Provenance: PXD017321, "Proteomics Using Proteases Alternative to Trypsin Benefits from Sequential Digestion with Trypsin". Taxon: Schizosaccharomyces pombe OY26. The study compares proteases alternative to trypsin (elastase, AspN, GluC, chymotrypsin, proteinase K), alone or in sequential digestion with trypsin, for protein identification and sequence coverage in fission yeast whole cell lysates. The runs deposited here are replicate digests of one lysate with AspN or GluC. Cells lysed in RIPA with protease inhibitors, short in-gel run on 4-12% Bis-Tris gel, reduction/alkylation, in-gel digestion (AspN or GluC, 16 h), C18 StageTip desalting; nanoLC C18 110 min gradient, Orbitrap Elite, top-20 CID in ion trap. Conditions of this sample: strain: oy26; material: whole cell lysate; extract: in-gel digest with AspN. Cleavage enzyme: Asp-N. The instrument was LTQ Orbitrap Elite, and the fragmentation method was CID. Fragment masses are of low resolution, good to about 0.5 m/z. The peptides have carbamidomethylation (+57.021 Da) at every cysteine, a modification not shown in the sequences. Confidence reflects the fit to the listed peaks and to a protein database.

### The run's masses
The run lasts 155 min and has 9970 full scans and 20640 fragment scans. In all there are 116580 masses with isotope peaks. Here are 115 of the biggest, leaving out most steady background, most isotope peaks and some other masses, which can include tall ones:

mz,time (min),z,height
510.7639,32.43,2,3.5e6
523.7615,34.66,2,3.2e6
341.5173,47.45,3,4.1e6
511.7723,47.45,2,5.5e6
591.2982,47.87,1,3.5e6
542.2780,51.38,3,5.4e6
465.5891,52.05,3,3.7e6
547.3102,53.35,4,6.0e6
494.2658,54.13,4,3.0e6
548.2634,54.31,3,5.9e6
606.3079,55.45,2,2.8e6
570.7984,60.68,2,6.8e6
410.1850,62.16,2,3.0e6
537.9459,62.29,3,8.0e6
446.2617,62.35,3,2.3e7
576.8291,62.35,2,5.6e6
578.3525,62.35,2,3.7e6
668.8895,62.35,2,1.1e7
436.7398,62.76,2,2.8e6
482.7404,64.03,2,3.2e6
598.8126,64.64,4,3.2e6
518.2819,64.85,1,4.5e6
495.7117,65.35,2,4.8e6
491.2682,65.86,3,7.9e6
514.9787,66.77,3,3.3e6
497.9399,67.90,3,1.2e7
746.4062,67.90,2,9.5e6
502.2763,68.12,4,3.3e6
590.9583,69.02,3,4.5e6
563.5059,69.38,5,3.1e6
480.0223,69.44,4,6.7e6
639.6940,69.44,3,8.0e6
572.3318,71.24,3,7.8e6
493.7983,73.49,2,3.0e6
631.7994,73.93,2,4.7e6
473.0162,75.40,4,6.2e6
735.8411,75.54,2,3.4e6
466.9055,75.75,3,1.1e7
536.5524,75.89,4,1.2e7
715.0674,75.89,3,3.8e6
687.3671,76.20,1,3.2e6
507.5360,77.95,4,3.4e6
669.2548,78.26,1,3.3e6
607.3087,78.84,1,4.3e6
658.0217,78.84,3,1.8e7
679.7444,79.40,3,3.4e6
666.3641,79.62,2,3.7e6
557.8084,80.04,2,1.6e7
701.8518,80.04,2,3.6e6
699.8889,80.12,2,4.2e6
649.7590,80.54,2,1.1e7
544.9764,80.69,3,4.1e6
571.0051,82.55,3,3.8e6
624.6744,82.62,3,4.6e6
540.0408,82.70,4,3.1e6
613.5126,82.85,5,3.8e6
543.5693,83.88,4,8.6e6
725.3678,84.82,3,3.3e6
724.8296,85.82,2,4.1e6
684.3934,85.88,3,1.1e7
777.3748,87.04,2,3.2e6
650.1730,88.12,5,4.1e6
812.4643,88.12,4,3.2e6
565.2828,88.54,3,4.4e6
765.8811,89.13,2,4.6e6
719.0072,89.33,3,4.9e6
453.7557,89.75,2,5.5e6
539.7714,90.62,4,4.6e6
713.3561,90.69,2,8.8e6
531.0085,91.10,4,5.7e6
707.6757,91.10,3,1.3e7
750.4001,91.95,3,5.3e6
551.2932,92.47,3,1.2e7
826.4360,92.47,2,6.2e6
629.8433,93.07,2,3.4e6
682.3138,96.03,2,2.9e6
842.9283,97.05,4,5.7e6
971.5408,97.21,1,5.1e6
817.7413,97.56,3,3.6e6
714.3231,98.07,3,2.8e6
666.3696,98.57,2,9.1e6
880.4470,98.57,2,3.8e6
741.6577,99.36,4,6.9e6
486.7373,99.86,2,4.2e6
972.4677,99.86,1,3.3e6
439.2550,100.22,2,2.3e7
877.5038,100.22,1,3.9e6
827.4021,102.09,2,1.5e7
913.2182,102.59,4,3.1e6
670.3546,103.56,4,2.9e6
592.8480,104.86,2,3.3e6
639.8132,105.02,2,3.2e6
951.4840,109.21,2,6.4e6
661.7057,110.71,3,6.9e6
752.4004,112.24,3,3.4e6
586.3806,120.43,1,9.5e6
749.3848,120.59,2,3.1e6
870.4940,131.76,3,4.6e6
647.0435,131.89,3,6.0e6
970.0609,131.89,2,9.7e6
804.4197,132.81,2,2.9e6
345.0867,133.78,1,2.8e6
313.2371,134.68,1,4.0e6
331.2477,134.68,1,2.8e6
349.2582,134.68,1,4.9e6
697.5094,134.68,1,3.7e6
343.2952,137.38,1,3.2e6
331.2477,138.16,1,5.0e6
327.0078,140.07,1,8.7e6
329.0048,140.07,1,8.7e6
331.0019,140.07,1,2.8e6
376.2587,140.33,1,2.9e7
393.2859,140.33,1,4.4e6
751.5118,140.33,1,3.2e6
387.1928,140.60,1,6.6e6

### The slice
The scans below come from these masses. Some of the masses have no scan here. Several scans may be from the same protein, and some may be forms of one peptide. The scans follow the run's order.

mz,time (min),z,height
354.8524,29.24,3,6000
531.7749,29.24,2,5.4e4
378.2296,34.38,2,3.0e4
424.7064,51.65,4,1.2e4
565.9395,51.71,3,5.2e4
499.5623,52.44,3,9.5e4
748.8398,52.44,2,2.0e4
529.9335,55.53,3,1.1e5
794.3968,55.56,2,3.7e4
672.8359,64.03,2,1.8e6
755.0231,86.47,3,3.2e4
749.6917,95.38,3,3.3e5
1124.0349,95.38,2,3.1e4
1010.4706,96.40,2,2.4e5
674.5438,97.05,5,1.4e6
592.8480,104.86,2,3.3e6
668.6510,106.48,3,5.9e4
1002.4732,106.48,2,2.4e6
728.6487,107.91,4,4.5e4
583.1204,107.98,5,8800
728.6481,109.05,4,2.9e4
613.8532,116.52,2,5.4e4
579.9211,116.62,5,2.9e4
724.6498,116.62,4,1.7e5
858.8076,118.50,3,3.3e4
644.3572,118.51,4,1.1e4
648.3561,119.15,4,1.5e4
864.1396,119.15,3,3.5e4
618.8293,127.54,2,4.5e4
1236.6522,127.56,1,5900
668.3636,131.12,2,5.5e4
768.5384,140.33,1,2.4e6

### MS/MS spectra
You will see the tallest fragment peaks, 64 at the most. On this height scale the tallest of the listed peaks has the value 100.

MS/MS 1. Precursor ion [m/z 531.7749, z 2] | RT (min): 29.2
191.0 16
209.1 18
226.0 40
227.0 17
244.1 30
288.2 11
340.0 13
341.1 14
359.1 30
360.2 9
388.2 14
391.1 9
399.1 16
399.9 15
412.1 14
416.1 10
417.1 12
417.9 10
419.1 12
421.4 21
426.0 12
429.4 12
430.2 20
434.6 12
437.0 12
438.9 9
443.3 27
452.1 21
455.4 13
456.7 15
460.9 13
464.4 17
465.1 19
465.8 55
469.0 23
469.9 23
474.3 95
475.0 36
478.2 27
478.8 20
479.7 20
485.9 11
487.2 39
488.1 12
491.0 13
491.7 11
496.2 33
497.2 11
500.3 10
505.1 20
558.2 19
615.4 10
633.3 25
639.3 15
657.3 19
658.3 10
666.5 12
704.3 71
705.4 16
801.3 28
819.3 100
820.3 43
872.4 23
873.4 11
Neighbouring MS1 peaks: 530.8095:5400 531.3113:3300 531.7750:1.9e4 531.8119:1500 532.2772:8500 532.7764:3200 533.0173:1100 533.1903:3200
Peptide: DKDAKVGSATA
ID confidence: 99%
From: Phosphoglycerate kinase (pgk1, O60101)
Annotated peaks:
819.3 → y9
474.3 → y10++
704.3 → y8
820.3 → y9 isotope
226.0 → b2-H2O
487.2 → b10++ or y6-H2O
244.1 → b2
359.1 → b3
801.3 → b8
633.3 → y7
872.4 → b9
430.2 → b4
505.1 → y6
558.2 → b5
657.3 → b6
191.0 → y2
705.4 → y8 isotope
341.1 → b3-H2O
412.1 → b4-H2O
873.4 → b9 isotope
658.3 → b6 isotope
360.2 → b3 isotope

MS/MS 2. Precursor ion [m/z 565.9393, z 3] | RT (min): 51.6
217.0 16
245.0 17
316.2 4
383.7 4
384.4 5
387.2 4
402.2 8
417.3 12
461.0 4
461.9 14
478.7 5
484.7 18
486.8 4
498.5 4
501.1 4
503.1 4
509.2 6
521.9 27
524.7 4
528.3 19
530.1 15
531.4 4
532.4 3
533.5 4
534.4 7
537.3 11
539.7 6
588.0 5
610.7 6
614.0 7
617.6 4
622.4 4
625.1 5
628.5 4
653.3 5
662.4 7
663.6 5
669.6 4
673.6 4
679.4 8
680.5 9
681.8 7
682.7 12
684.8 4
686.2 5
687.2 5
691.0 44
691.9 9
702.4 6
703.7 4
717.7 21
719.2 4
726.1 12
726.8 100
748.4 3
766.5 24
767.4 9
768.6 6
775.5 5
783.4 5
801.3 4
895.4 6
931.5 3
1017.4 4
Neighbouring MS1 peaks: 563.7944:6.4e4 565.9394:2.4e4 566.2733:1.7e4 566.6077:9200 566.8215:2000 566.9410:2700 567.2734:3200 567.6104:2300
Peptide: DEAGSKNVESMMAKAK
ID confidence: 99%
From: Phosphoglycerate kinase (pgk1, O60101)
Annotated peaks:
726.8 → y14++
691.0 → y13++
766.5 → y7
484.7 → y14+++
245.0 → b2
217.0 → a2
417.3 → y4
767.4 → y7 isotope
679.4 → y6
702.4 → b7
895.4 → y8
775.5 → b15++
1017.4 → b10
801.3 → b8
316.2 → b3
748.4 → y7-H2O

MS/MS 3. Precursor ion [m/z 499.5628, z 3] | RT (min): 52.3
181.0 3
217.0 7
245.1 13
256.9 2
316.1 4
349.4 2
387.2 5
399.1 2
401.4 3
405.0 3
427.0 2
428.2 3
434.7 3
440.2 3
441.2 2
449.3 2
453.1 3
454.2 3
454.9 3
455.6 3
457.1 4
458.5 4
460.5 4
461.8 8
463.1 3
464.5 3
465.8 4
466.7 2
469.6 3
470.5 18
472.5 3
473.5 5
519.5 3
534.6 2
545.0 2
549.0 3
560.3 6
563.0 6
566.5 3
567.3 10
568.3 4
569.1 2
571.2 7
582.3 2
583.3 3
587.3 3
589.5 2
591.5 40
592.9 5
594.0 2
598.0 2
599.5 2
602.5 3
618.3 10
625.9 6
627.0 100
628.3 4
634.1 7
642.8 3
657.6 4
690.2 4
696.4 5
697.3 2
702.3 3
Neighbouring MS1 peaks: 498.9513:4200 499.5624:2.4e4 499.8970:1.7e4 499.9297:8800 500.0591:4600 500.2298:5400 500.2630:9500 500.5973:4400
Relative to scan 2, the neutral mass is about 199.13 Da lighter. The peaks in common include that scan's b2, b3 and b7. Moved by the same mass, divided by the ion's charge: scan 2's y7 to 567.3 (y5 here), y8 to 696.4 (y6 here), y13++ to 591.5 (y11++ here), y14++ to 627.0 (y12++ here).
Peptide: DEAGSKNVESMMAK
ID confidence: 99%
From: Phosphoglycerate kinase (pgk1, O60101)
Annotated peaks:
627.0 → y12++
591.5 → y11++
245.1 → b2
567.3 → y5
696.4 → y6
316.1 → b3
568.3 → y5 isotope
702.3 → b7
697.3 → y6 isotope

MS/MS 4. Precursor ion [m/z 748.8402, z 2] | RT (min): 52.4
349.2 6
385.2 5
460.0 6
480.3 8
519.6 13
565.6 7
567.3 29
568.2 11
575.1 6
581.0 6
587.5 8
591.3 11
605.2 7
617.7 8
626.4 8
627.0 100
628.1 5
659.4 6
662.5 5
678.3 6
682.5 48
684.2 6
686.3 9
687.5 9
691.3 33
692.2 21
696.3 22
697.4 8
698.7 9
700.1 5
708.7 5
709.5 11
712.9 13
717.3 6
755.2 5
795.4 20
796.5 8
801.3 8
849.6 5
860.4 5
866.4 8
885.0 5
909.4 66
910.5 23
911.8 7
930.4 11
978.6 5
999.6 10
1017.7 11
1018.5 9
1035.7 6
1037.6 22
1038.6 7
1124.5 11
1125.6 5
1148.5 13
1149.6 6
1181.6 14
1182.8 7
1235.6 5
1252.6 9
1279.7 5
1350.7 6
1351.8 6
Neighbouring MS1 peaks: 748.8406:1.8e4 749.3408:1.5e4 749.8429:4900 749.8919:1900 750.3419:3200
The same neutral mass as scan 3, at another charge and at about the same time. The peaks in common include scan 3's y5, y6, y11++ and y12++.
Peptide: DEAGSKNVESMMAK
ID confidence: 99%
From: Phosphoglycerate kinase (pgk1, O60101)
Annotated peaks:
627.0 → y12++
909.4 → y8
682.5 → y13-H2O++
691.3 → y13++
567.3 → y5
910.5 → y8 isotope
1037.6 → y9
696.3 → y6
795.4 → y7
1181.6 → y11
1148.5 → b11
519.6 → y9++
930.4 → b9
591.3 → y11++
568.2 → y5 isotope
1124.5 → y10
1252.6 → y12
697.4 → y6 isotope
796.5 → y7 isotope
801.3 → b8
480.3 → y4
1038.6 → y9 isotope
684.2 → b7-H2O
678.3 → y6-H2O
349.2 → y3
1149.6 → b11 isotope
1125.6 → y10 isotope
1235.6 → y12-NH3

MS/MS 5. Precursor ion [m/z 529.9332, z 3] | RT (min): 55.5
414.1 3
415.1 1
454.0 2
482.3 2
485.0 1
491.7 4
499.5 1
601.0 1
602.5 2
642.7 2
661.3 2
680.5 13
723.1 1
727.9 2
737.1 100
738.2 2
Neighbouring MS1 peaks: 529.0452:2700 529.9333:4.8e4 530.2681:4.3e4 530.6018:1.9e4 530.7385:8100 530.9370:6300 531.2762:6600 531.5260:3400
Peptide: DKDAKVGSATAEEGIP
ID confidence: 60%
From: Phosphoglycerate kinase (pgk1, O60101), if the peptide is right
Annotated peaks:
737.1 → y15++ or b15++
680.5 → b14++
454.0 → b14+++

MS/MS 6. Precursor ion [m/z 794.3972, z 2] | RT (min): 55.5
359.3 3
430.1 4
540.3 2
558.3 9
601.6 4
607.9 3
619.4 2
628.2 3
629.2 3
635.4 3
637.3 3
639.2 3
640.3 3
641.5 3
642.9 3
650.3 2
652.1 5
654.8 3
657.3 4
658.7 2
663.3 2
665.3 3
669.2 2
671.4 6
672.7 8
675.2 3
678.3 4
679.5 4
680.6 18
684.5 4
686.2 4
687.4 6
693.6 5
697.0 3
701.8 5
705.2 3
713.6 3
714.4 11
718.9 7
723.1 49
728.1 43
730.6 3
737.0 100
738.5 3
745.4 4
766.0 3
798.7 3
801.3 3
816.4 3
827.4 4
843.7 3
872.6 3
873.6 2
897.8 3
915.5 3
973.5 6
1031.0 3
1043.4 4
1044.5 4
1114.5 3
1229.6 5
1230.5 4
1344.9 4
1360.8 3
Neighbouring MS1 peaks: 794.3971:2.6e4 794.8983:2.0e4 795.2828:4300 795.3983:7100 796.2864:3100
Compared with scan 1, the neutral mass is about 525.24 Da heavier. Recurring here: that scan's b3, b5, b6 and b9. Shifted by that mass: that scan's y8 to 1229.6 (y13 here).
Peptide: DKDAKVGSATAEEGIP
ID confidence: 99%
From: Phosphoglycerate kinase (pgk1, O60101)
Annotated peaks:
737.0 → y15++ or b15++
728.1 → y15-H2O++ or b15-H2O++
680.6 → b14++
714.4 → b7
558.3 → b5
672.7 → y14++
973.5 → b10
1229.6 → y13
657.3 → b6
1230.5 → y13 isotope
872.6 → b9
359.3 → b3
540.3 → b5-H2O

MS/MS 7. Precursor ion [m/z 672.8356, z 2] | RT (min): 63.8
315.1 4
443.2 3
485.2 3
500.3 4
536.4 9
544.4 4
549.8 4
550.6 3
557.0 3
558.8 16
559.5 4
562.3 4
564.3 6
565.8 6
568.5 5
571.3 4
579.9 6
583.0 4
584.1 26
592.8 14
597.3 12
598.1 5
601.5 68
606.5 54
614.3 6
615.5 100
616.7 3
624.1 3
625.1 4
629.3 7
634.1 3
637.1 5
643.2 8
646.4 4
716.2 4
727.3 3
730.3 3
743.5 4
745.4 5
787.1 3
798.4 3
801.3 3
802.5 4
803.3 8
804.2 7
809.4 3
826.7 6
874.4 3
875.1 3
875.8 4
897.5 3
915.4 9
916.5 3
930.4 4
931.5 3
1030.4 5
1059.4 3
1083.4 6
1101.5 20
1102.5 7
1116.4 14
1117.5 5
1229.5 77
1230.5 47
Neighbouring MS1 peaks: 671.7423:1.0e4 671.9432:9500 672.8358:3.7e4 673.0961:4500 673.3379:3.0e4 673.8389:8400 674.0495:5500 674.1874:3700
Against scan 6, this peptide measures about 243.12 Da lighter. The peaks in common include that scan's y13. Moved by the same mass, divided by the ion's charge: scan 6's b5 to 315.1 (b3 here), b9 to 629.3 (b7 here), b10 to 730.3 (b8 here), b14++ to 558.8 (b12++ here).
Peptide: DAKVGSATAEEGIP
ID confidence: 95%
From: Phosphoglycerate kinase (pgk1, O60101)
Annotated peaks:
615.5 → y13++ or b13++
1229.5 → y13
606.5 → y13-H2O++ or b13-H2O++
1230.5 → y13 isotope
558.8 → b12++
1116.4 → b12
597.3 → y6-H2O
629.3 → b7
598.1 → y6-H2O isotope
1117.5 → b12 isotope
1030.4 → y11
930.4 → b10
315.1 → b3
730.3 → b8
1059.4 → b11
801.3 → b9
443.2 → a5
874.4 → y9

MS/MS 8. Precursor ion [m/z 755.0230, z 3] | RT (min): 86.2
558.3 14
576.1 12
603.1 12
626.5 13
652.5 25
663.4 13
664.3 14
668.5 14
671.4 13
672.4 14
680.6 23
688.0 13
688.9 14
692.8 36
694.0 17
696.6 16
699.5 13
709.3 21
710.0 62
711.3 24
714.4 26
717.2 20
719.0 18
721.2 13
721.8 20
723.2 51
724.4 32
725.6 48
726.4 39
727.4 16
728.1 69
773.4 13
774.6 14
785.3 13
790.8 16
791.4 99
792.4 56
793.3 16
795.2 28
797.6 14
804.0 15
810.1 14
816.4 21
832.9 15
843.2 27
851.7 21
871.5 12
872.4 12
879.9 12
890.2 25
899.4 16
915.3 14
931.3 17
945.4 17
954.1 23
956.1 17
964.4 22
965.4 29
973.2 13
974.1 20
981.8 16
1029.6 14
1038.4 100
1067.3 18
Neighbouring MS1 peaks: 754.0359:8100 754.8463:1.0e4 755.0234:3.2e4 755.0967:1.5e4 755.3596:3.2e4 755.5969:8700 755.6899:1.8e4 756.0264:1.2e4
Compared with scan 6, this peptide measures about 675.27 Da heavier. The peaks in common include scan 6's b5, b7 and b14++.
Peptide: DKDAKVGSATAEEGIPDGWM[+15.9949]GL
ID confidence: 99%
From: Phosphoglycerate kinase (pgk1, O60101)
Annotated peaks:
1038.4 → b20++
791.4 → y7
728.1 → b15-H2O++
792.4 → y7 isotope
714.4 → b7
680.6 → b14++
964.4 → b19++
558.3 → b5
871.5 → b18++

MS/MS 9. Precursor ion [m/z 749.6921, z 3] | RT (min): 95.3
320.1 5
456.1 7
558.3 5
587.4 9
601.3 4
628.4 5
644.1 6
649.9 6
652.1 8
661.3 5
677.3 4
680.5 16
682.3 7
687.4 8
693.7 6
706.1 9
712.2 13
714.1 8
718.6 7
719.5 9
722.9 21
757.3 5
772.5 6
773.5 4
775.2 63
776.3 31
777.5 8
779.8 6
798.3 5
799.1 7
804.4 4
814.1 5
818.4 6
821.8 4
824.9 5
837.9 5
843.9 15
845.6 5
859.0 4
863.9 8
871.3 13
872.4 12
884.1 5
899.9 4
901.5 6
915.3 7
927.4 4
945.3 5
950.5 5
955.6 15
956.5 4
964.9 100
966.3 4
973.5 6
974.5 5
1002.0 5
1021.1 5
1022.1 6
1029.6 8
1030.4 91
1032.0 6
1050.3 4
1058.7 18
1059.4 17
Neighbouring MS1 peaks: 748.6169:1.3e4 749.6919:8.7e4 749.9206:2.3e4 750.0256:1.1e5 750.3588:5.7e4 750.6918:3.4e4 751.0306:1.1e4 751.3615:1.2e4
Relative to scan 8, the neutral mass is about 15.99 Da lighter. Recurring here: scan 8's b5, b14++, b18++ and b19++. Moved by the same mass, divided by the ion's charge: that scan's b20++ to 1030.4, y7 to 775.2.
Peptide: DKDAKVGSATAEEGIPDGWMGL
ID confidence: 99%
From: Phosphoglycerate kinase (pgk1, O60101)
Annotated peaks:
964.9 → b19++
1030.4 → b20++
775.2 → y7
776.3 → y7 isotope
1058.7 → b21++
680.5 → b14++
955.6 → b19-H2O++ or b10-H2O
871.3 → b18++
587.4 → b12++
706.1 → b21+++
652.1 → b13++
973.5 → b10
320.1 → y3
558.3 → b5
757.3 → y7-H2O

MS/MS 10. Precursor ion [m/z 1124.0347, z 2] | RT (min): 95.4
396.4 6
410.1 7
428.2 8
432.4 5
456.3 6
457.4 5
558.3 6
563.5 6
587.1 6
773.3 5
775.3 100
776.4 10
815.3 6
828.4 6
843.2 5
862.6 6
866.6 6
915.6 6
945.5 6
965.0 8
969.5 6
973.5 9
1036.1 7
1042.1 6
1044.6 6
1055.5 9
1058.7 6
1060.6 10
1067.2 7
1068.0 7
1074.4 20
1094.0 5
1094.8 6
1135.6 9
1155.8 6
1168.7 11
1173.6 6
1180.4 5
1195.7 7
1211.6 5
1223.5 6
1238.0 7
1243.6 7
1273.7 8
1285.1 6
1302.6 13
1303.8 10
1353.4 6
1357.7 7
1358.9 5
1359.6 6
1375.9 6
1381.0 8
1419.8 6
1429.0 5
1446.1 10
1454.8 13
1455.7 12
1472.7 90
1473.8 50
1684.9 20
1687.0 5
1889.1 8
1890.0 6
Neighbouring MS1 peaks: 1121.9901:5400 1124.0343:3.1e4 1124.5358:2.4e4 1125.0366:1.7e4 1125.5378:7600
The same neutral mass as scan 9, in a different charge state and at about the same time. Recurring here: that scan's b5, b10 and y7.
Peptide: DKDAKVGSATAEEGIPDGWMGL
ID confidence: 99%
From: Phosphoglycerate kinase (pgk1, O60101)
Annotated peaks:
775.3 → y7
1472.7 → b15
1473.8 → b15 isotope
1684.9 → b17
1074.4 → y10
1454.8 → b15-H2O
1302.6 → b13
776.4 → y7 isotope
1303.8 → b13 isotope
973.5 → b10
1357.7 → y13-H2O
1044.6 → b11
1359.6 → b14
1173.6 → b12
558.3 → b5
1358.9 → y13-H2O isotope
773.3 → a8

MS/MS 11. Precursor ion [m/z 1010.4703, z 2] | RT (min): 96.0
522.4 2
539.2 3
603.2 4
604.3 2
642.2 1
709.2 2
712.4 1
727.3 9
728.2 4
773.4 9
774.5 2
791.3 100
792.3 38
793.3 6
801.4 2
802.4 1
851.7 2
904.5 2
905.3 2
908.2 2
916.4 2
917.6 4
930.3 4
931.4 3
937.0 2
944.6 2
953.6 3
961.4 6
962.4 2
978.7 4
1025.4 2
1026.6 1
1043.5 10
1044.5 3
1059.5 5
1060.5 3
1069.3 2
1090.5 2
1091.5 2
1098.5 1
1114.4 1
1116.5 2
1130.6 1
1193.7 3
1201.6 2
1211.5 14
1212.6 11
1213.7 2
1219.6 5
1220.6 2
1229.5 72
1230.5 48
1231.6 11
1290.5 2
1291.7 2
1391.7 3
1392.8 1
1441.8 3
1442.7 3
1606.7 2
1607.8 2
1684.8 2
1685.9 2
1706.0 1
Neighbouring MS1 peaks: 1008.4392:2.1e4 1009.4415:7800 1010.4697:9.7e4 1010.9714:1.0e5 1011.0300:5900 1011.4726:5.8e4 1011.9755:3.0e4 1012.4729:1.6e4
Against scan 7, this peptide measures about 675.27 Da heavier. The peaks in common include scan 7's b9, b10 and b11.
Peptide: DAKVGSATAEEGIPDGWM[+15.9949]GL
ID confidence: 99%
From: Phosphoglycerate kinase (pgk1, O60101)
Annotated peaks:
791.3 → y7
1229.5 → b13
1230.5 → b13 isotope
792.3 → y7 isotope
1211.5 → b13-H2O
1212.6 → b13-H2O isotope
773.4 → a9
961.4 → y9
1059.5 → b11
1219.6 → y11
930.3 → b10
917.6 → y18++
1441.8 → b15
1442.7 → b15 isotope
1060.5 → b11 isotope
931.4 → b10 isotope
1220.6 → y11 isotope
962.4 → y9 isotope
1684.8 → b17
1090.5 → y10
916.4 → b18++
801.4 → b9
1091.5 → y10 isotope
1685.9 → b17 isotope

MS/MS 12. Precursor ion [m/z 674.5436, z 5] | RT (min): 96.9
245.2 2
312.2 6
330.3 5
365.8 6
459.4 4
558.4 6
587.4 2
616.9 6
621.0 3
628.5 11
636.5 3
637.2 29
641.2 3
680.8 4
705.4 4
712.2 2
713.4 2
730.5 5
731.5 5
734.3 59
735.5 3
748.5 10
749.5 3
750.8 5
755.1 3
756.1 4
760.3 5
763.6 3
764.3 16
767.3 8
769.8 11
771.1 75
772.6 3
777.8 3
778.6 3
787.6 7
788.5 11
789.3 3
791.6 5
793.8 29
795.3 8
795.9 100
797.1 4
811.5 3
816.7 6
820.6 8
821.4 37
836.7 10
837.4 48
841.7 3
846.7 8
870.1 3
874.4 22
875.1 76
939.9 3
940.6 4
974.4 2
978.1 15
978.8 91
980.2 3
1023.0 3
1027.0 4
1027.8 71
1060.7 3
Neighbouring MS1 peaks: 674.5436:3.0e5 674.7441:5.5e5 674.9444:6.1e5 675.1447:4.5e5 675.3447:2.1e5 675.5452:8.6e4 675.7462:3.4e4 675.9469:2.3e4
Peptide: DEAGSKNVESMMAKAKKNNVEVFLPVDFVTA
ID confidence: 45%
From: Phosphoglycerate kinase (pgk1, O60101), if the peptide is right
Annotated peaks:
874.4 → b24+++
748.5 → y7
846.7 → y15++
730.5 → y7-H2O
749.5 → y7 isotope
245.2 → b2

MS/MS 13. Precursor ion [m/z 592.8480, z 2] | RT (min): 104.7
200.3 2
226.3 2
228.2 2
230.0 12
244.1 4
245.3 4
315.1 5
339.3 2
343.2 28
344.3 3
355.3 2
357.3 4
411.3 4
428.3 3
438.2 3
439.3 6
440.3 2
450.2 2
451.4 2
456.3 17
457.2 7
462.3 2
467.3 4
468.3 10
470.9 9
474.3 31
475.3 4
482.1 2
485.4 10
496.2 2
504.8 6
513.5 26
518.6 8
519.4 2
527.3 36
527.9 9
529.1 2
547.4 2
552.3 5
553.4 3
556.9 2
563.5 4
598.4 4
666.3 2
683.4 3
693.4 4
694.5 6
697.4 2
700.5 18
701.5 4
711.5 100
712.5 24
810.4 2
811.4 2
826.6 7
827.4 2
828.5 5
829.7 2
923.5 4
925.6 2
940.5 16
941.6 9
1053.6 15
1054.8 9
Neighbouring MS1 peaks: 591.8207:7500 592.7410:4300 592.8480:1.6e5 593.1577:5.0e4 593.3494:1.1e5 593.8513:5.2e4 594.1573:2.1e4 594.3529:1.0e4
Peptide: DKIQLIDNLL
ID confidence: 99%
From: Phosphoglycerate kinase (pgk1, O60101)
Annotated peaks:
711.5 → b6
527.3 → b9++
474.3 → y4
712.5 → b6 isotope
700.5 → y6
456.3 → y4-H2O
940.5 → b8
1053.6 → b9
468.3 → b4-NH3
485.4 → b4
1054.8 → b9 isotope
941.6 → y8
470.9 → b8++
826.6 → b7
694.5 → b6-NH3
828.5 → y7
475.3 → y4 isotope
245.3 → y2
598.4 → b5
357.3 → b3
467.3 → b4-H2O
701.5 → y6 isotope
244.1 → b2
693.4 → b6-H2O
827.4 → b7 isotope
339.3 → b3-H2O

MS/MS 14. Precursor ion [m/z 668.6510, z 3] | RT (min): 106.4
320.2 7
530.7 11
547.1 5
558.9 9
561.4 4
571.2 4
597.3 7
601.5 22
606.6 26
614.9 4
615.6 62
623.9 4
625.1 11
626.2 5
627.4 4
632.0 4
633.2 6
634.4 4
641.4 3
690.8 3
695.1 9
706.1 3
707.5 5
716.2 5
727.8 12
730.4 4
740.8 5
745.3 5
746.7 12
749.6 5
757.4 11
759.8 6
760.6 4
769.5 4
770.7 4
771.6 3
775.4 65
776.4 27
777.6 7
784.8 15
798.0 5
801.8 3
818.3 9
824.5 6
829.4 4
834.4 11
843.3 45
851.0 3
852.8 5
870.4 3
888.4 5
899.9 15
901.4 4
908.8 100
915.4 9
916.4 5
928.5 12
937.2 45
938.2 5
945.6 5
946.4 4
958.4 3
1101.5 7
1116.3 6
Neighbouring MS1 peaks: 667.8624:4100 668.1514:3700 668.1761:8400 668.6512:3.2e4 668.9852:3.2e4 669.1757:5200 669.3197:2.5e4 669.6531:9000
Compared with scan 9, the neutral mass is about 243.12 Da lighter. Recurring here: that scan's y3 and y7. Moved by the same mass, divided by the ion's charge: that scan's b10 to 730.4 (b8 here), b13++ to 530.7 (b11++ here), b14++ to 558.9 (b12++ here), b19++ to 843.3 (b17++ here), b20++ to 908.8 (b18++ here).
Peptide: DAKVGSATAEEGIPDGWMGL
ID confidence: 90%
From: Phosphoglycerate kinase (pgk1, O60101)
Annotated peaks:
908.8 → b18++
775.4 → y7
615.6 → b13++
843.3 → b17++
937.2 → b19++
776.4 → y7 isotope
606.6 → b13-H2O++
530.7 → b11++
834.4 → b17-NH3++ or b17-H2O++
757.4 → y7-H2O
558.9 → b12++
320.2 → y3
888.4 → y8
730.4 → b8
870.4 → y8-H2O

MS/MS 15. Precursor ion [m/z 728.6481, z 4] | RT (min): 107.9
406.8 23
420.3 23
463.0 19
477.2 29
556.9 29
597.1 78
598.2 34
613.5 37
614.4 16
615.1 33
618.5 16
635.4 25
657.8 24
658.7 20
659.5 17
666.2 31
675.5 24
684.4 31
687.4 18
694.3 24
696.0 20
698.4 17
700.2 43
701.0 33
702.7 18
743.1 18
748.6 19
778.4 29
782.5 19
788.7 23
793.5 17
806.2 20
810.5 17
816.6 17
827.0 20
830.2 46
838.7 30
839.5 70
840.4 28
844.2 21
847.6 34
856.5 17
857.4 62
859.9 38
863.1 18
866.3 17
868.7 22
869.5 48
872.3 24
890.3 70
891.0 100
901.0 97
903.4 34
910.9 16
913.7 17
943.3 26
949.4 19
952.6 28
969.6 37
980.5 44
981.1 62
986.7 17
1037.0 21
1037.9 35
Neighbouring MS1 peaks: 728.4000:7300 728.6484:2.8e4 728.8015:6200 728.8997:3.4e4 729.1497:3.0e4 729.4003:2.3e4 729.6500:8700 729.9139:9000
Peptide: DKVNRLIICGGMAFTFLKVLNGM[+15.9949]KIG
ID confidence: 95%
Competing matches: DKVNRLIICGGM[+15.9949]AFTFLKVLNGMKIG (prob. 5%)
The peaks do not settle the modification site.
From: Phosphoglycerate kinase (pgk1, O60101)
Annotated peaks, assuming the first:
890.3 → y24+++
857.4 → y23+++
980.5 → y18++
613.5 → b5
847.6 → y8
778.4 → y14++
477.2 → b8++ or b13+++
556.9 → b9++ or y15-H2O+++
952.6 → b8
635.4 → y6
872.3 → y16++
788.7 → b14++
420.3 → b7++
1037.0 → y19++
748.6 → y7
614.4 → b5 isotope

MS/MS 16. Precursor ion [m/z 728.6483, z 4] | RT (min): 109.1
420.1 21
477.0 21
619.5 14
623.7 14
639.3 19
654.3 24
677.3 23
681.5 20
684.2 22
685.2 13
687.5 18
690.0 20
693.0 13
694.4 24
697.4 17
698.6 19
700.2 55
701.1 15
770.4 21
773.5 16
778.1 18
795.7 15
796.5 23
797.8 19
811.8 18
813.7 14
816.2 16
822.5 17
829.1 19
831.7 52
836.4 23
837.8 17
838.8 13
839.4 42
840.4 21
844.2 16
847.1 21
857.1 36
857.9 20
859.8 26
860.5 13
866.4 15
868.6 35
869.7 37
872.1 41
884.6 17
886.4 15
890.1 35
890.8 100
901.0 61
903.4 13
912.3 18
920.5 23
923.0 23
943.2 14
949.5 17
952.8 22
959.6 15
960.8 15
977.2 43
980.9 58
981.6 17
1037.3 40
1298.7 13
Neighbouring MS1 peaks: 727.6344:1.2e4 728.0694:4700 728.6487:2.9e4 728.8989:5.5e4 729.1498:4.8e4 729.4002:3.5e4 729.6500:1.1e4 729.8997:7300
The same precursor as scan 15. A modification may sit on another residue here, which would move the fragments between the two sites. Recurring here: that scan's b8, y16++, y18++ and y19++.
Peptide: DKVNRLIICGGM[+15.9949]AFTFLKVLNGMKIG
ID confidence: 98%
From: Phosphoglycerate kinase (pgk1, O60101)
Annotated peaks:
980.9 → y18++
831.7 → y8
977.2 → b17++
839.4 → b7
872.1 → y16++
1037.3 → y19++
654.3 → y18+++
920.5 → b16++
796.5 → b14++
952.8 → b8
840.4 → b7 isotope
770.4 → y14++
847.1 → b15++
687.5 → b12++
822.5 → b7-NH3 or b22+++
959.6 → y9
619.5 → y6

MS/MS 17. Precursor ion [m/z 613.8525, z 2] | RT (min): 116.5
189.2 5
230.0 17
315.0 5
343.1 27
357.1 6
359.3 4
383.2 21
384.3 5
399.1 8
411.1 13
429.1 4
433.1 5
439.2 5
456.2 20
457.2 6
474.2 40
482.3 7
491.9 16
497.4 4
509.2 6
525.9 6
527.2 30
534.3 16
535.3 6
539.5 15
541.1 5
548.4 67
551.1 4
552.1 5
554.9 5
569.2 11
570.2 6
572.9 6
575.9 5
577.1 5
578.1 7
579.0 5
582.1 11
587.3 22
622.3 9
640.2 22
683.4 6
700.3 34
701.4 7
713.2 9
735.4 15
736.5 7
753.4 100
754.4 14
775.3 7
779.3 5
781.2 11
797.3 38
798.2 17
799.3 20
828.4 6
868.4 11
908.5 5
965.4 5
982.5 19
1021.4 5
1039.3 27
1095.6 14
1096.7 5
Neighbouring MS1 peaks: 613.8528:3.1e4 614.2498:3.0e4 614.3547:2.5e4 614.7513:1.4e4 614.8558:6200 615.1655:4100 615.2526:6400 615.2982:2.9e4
Compared with scan 13, the neutral mass is about 42.01 Da heavier. Recurring here: scan 13's y4, y6 and y7. Moved by the same mass: scan 13's b3 to 399.1, b4 to 527.2, b5 to 640.2, b6 to 753.4, b7 to 868.4.
Peptide: [+42.0106]-DKIQLIDNLL
ID confidence: 85%
From: Phosphoglycerate kinase (pgk1, O60101)
Annotated peaks:
753.4 → b6
548.4 → b9++
474.2 → y4
700.3 → y6
527.2 → b4
640.2 → b5
587.3 → y5
456.2 → y4-H2O
982.5 → b8
491.9 → b8++
735.4 → b6-H2O
1095.6 → b9
754.4 → b6 isotope
569.2 → y5-H2O
868.4 → b7
622.3 → b5-H2O
399.1 → b3
701.4 → y6 isotope
828.4 → y7
509.2 → b4-H2O
683.4 → y6-NH3
1096.7 → b9 isotope
965.4 → b8-NH3
359.3 → y3

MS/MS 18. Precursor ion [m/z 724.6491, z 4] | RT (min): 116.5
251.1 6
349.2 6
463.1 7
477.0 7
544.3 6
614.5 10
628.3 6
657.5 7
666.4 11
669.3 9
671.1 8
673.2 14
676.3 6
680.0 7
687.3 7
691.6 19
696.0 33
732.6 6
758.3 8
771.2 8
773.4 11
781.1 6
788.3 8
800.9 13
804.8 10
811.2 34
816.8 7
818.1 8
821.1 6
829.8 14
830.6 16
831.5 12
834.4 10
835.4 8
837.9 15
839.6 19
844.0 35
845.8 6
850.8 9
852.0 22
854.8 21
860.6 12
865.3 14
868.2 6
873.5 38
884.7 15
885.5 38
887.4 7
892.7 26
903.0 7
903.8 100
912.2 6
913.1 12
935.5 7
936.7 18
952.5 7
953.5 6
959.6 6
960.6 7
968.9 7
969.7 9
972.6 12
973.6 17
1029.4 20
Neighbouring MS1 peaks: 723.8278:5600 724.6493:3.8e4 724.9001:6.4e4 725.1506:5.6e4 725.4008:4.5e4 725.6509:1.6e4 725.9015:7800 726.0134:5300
Compared with scan 15, this peptide measures about 16.00 Da lighter. Recurring here: that scan's b8 and b14++. Moved by the same mass, divided by the ion's charge: scan 15's y7 to 732.6, y18++ to 972.6, y19++ to 1029.4, y23+++ to 852.0.
Peptide: DKVNRLIICGGMAFTFLKVLNGMKIG
ID confidence: 99%
From: Phosphoglycerate kinase (pgk1, O60101)
Annotated peaks:
892.7 → y17++
852.0 → y23+++
1029.4 → y19++
839.6 → b7
972.6 → y18++
860.6 → b23+++
788.3 → b14++
968.9 → b17++
952.5 → b8
935.5 → b8-NH3
732.6 → y7
959.6 → y9

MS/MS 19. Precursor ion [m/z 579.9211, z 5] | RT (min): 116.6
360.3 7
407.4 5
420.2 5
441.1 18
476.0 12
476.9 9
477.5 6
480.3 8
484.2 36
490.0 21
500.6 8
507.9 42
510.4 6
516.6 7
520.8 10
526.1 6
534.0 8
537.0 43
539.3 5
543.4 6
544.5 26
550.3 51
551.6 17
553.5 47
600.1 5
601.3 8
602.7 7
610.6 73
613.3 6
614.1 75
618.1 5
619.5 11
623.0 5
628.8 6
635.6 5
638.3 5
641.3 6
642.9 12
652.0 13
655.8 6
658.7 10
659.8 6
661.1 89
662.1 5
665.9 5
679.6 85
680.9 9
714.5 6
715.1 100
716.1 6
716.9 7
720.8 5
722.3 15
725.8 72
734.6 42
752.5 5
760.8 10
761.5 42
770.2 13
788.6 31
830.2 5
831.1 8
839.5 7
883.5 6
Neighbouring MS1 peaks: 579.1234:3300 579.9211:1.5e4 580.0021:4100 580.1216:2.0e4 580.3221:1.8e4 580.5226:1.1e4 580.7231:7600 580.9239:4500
Compared with scan 15, this peptide measures about 15.99 Da lighter. The peaks in common include that scan's b5 and b14++. Moved by the same mass, divided by the ion's charge: that scan's y6 to 619.5, y14++ to 770.2.
Peptide: DKVNRLIICGGMAFTFLKVLNGMKIG
ID confidence: 99%
From: Phosphoglycerate kinase (pgk1, O60101)
Annotated peaks:
715.1 → b13++
661.1 → y12++
679.6 → b12++
614.1 → b11++
610.6 → y11++
537.0 → y10++
734.6 → y13++
788.6 → b14++
490.0 → y13+++
722.3 → b19+++
770.2 → y14++
619.5 → y6
839.5 → b7
613.3 → b5

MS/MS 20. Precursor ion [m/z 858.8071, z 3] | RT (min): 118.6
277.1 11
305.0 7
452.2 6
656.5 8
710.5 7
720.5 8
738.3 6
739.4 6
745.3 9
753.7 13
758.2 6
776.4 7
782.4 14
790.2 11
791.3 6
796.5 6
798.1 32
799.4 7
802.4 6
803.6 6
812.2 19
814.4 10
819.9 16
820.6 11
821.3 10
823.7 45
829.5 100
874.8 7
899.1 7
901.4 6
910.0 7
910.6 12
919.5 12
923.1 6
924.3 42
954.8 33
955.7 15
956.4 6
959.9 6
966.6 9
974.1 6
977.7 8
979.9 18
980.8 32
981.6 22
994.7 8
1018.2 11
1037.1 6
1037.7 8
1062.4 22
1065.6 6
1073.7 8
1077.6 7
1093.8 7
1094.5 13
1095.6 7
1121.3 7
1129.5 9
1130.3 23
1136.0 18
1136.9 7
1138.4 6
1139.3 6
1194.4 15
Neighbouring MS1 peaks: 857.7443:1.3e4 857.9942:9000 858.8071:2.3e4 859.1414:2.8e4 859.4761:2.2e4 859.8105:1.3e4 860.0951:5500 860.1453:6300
Peptide: [+26.0157]-DYFSKALENPARPFLAILGGAKVA
ID confidence: 85%
From: Phosphoglycerate kinase (pgk1, O60101)
Annotated peaks:
829.5 → b23+++
924.3 → b16++
954.8 → y19++
980.8 → b17++
798.1 → y16++
1062.4 → y21++
812.2 → y23+++
1136.0 → y22++
782.4 → y9-NH3
1094.5 → b9
753.7 → b21+++
919.5 → y18++
277.1 → a2
1129.5 → b21++
720.5 → b6-H2O
799.4 → y9
305.0 → b2
1077.6 → b9-NH3
1095.6 → b9 isotope
1037.1 → b18++
452.2 → b3
738.3 → b6
1065.6 → b19++

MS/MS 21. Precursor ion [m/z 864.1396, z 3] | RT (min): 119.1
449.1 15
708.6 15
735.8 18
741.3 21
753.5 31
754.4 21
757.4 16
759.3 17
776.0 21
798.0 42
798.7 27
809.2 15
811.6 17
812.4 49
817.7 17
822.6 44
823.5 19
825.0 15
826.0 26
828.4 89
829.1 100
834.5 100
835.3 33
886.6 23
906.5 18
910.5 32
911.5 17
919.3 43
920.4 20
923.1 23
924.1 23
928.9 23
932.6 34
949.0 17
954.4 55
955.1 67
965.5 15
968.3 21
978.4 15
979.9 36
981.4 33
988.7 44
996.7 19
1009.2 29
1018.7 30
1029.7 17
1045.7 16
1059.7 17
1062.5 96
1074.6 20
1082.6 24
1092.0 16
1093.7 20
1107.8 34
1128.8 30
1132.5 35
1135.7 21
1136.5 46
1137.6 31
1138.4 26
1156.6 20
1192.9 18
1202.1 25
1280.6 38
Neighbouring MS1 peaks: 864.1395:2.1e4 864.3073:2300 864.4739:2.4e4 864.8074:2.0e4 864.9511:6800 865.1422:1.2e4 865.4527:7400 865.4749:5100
Relative to scan 20, the neutral mass is about 16.00 Da heavier. Recurring here: that scan's y16++, y18++, y19++, y21++ and y22++. Shifted by that mass, divided by the ion's charge: scan 20's b17++ to 988.7, b23+++ to 834.5.
Peptide: [+42.0106]-DYFSKALENPARPFLAILGGAKVA
ID confidence: 85%
From: Phosphoglycerate kinase (pgk1, O60101)
Annotated peaks:
834.5 → b23+++
1062.5 → y21++
954.4 → y19++
988.7 → b17++
919.3 → y18++
798.0 → y16++
1018.7 → y20++
1202.1 → b22++
923.1 → b16-H2O++
1135.7 → y22++
741.3 → y15++
1156.6 → y12
996.7 → b8
1192.9 → b22-H2O++
1059.7 → y11
978.4 → b8-H2O

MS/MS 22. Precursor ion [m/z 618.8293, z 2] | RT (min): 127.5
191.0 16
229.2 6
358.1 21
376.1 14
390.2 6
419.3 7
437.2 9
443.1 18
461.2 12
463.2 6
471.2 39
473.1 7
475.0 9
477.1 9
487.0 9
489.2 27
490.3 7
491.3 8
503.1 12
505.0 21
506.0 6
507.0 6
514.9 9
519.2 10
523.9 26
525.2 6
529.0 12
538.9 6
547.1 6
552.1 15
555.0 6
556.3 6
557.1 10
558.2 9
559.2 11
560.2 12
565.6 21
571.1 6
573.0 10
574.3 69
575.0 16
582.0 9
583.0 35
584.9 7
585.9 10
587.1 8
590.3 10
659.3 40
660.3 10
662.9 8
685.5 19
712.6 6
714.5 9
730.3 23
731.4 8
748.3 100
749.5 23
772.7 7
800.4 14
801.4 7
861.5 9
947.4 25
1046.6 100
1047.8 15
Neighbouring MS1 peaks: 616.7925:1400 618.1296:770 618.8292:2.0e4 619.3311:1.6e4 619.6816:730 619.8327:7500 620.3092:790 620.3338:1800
Peptide: EVFLPVDFVTA
ID confidence: 99%
From: Phosphoglycerate kinase (pgk1, O60101)
Annotated peaks:
748.3 → y7
1046.6 → b9
471.2 → b4-H2O
489.2 → b4
947.4 → b8
749.5 → y7 isotope
730.3 → y7-H2O
358.1 → b3-H2O
191.0 → y2
552.1 → y5
376.1 → b3
800.4 → b7
461.2 → a4
437.2 → y4
861.5 → y8
731.4 → y7-H2O isotope
419.3 → y4-H2O
801.4 → b7 isotope
490.3 → b4 isotope
229.2 → b2

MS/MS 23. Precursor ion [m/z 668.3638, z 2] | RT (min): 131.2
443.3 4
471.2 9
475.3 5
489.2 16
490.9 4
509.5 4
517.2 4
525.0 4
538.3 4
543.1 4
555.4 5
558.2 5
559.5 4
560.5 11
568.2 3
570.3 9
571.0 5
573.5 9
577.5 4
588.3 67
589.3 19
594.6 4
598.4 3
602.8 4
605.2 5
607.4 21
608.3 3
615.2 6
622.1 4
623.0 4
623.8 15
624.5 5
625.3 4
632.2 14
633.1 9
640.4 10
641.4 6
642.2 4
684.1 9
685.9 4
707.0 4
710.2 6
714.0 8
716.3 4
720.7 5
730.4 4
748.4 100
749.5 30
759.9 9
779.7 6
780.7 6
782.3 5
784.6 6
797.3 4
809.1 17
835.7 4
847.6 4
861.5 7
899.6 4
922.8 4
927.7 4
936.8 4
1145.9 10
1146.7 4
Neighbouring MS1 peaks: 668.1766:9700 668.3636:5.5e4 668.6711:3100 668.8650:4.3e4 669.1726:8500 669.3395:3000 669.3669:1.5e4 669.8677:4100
Compared with scan 22, the neutral mass is about 99.07 Da heavier. Recurring here: scan 22's y7 and y8. Shifted by that mass: that scan's b3 to 475.3 (b4 here), b4 to 588.3 (b5 here), b7 to 899.6 (b8 here).
Peptide: VEVFLPVDFVTA
ID confidence: 90%
From: Phosphoglycerate kinase (pgk1, O60101)
Annotated peaks:
748.4 → y7
588.3 → b5
749.5 → y7 isotope
589.3 → b5 isotope
560.5 → a5
570.3 → b5-H2O
861.5 → y8
784.6 → b7
475.3 → b4
730.4 → y7-H2O
899.6 → b8

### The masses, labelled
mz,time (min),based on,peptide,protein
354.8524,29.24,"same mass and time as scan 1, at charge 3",DKDAKVGSATA,pgk1
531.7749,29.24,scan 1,DKDAKVGSATA,pgk1
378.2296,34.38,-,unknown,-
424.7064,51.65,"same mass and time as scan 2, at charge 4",DEAGSKNVESMMAKAK,pgk1
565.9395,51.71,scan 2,DEAGSKNVESMMAKAK,pgk1
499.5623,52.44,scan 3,DEAGSKNVESMMAK,pgk1
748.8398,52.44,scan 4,DEAGSKNVESMMAK,pgk1
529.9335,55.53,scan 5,DKDAKVGSATAEEGIP (uncertain),"pgk1, if the peptide is right"
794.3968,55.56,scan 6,DKDAKVGSATAEEGIP,pgk1
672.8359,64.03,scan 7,DAKVGSATAEEGIP,pgk1
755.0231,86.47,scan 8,DKDAKVGSATAEEGIPDGWM[+15.9949]GL,pgk1
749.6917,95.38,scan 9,DKDAKVGSATAEEGIPDGWMGL,pgk1
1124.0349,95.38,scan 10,DKDAKVGSATAEEGIPDGWMGL,pgk1
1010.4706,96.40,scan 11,DAKVGSATAEEGIPDGWM[+15.9949]GL,pgk1
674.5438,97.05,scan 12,DEAGSKNVESMMAKAKKNNVEVFLPVDFVTA (only a guess),"pgk1, if the peptide is right"
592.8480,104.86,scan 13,DKIQLIDNLL,pgk1
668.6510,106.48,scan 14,DAKVGSATAEEGIPDGWMGL,pgk1
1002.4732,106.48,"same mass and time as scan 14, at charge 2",DAKVGSATAEEGIPDGWMGL,pgk1
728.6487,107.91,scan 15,DKVNRLIICGGMAFTFLKVLNGM[+15.9949]KIG (site uncertain),pgk1
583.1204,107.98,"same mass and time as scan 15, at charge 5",DKVNRLIICGGMAFTFLKVLNGM[+15.9949]KIG (site uncertain),pgk1
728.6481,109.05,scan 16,DKVNRLIICGGM[+15.9949]AFTFLKVLNGMKIG,pgk1
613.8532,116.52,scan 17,[+42.0106]-DKIQLIDNLL,pgk1
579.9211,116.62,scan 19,DKVNRLIICGGMAFTFLKVLNGMKIG,pgk1
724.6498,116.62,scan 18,DKVNRLIICGGMAFTFLKVLNGMKIG,pgk1
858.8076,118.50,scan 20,[+26.0157]-DYFSKALENPARPFLAILGGAKVA,pgk1
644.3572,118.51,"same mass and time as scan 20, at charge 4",[+26.0157]-DYFSKALENPARPFLAILGGAKVA,pgk1
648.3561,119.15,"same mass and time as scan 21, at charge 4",[+42.0106]-DYFSKALENPARPFLAILGGAKVA,pgk1
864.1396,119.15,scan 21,[+42.0106]-DYFSKALENPARPFLAILGGAKVA,pgk1
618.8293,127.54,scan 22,EVFLPVDFVTA,pgk1
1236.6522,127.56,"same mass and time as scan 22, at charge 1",EVFLPVDFVTA,pgk1
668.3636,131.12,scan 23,VEVFLPVDFVTA,pgk1
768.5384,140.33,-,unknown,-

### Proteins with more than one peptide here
- Scans 1, 2, 3, 4, 6, 7, 8, 9, 10, 11, 13, 14, 15, 16, 17, 18, 19, 20, 21, 22 and 23: 12 peptides of Phosphoglycerate kinase (pgk1, O60101). These scans cover residues 192-251, 256-271, 275-286 and 290-311 of its 414 residues. Scans 5 and 12 may belong here too.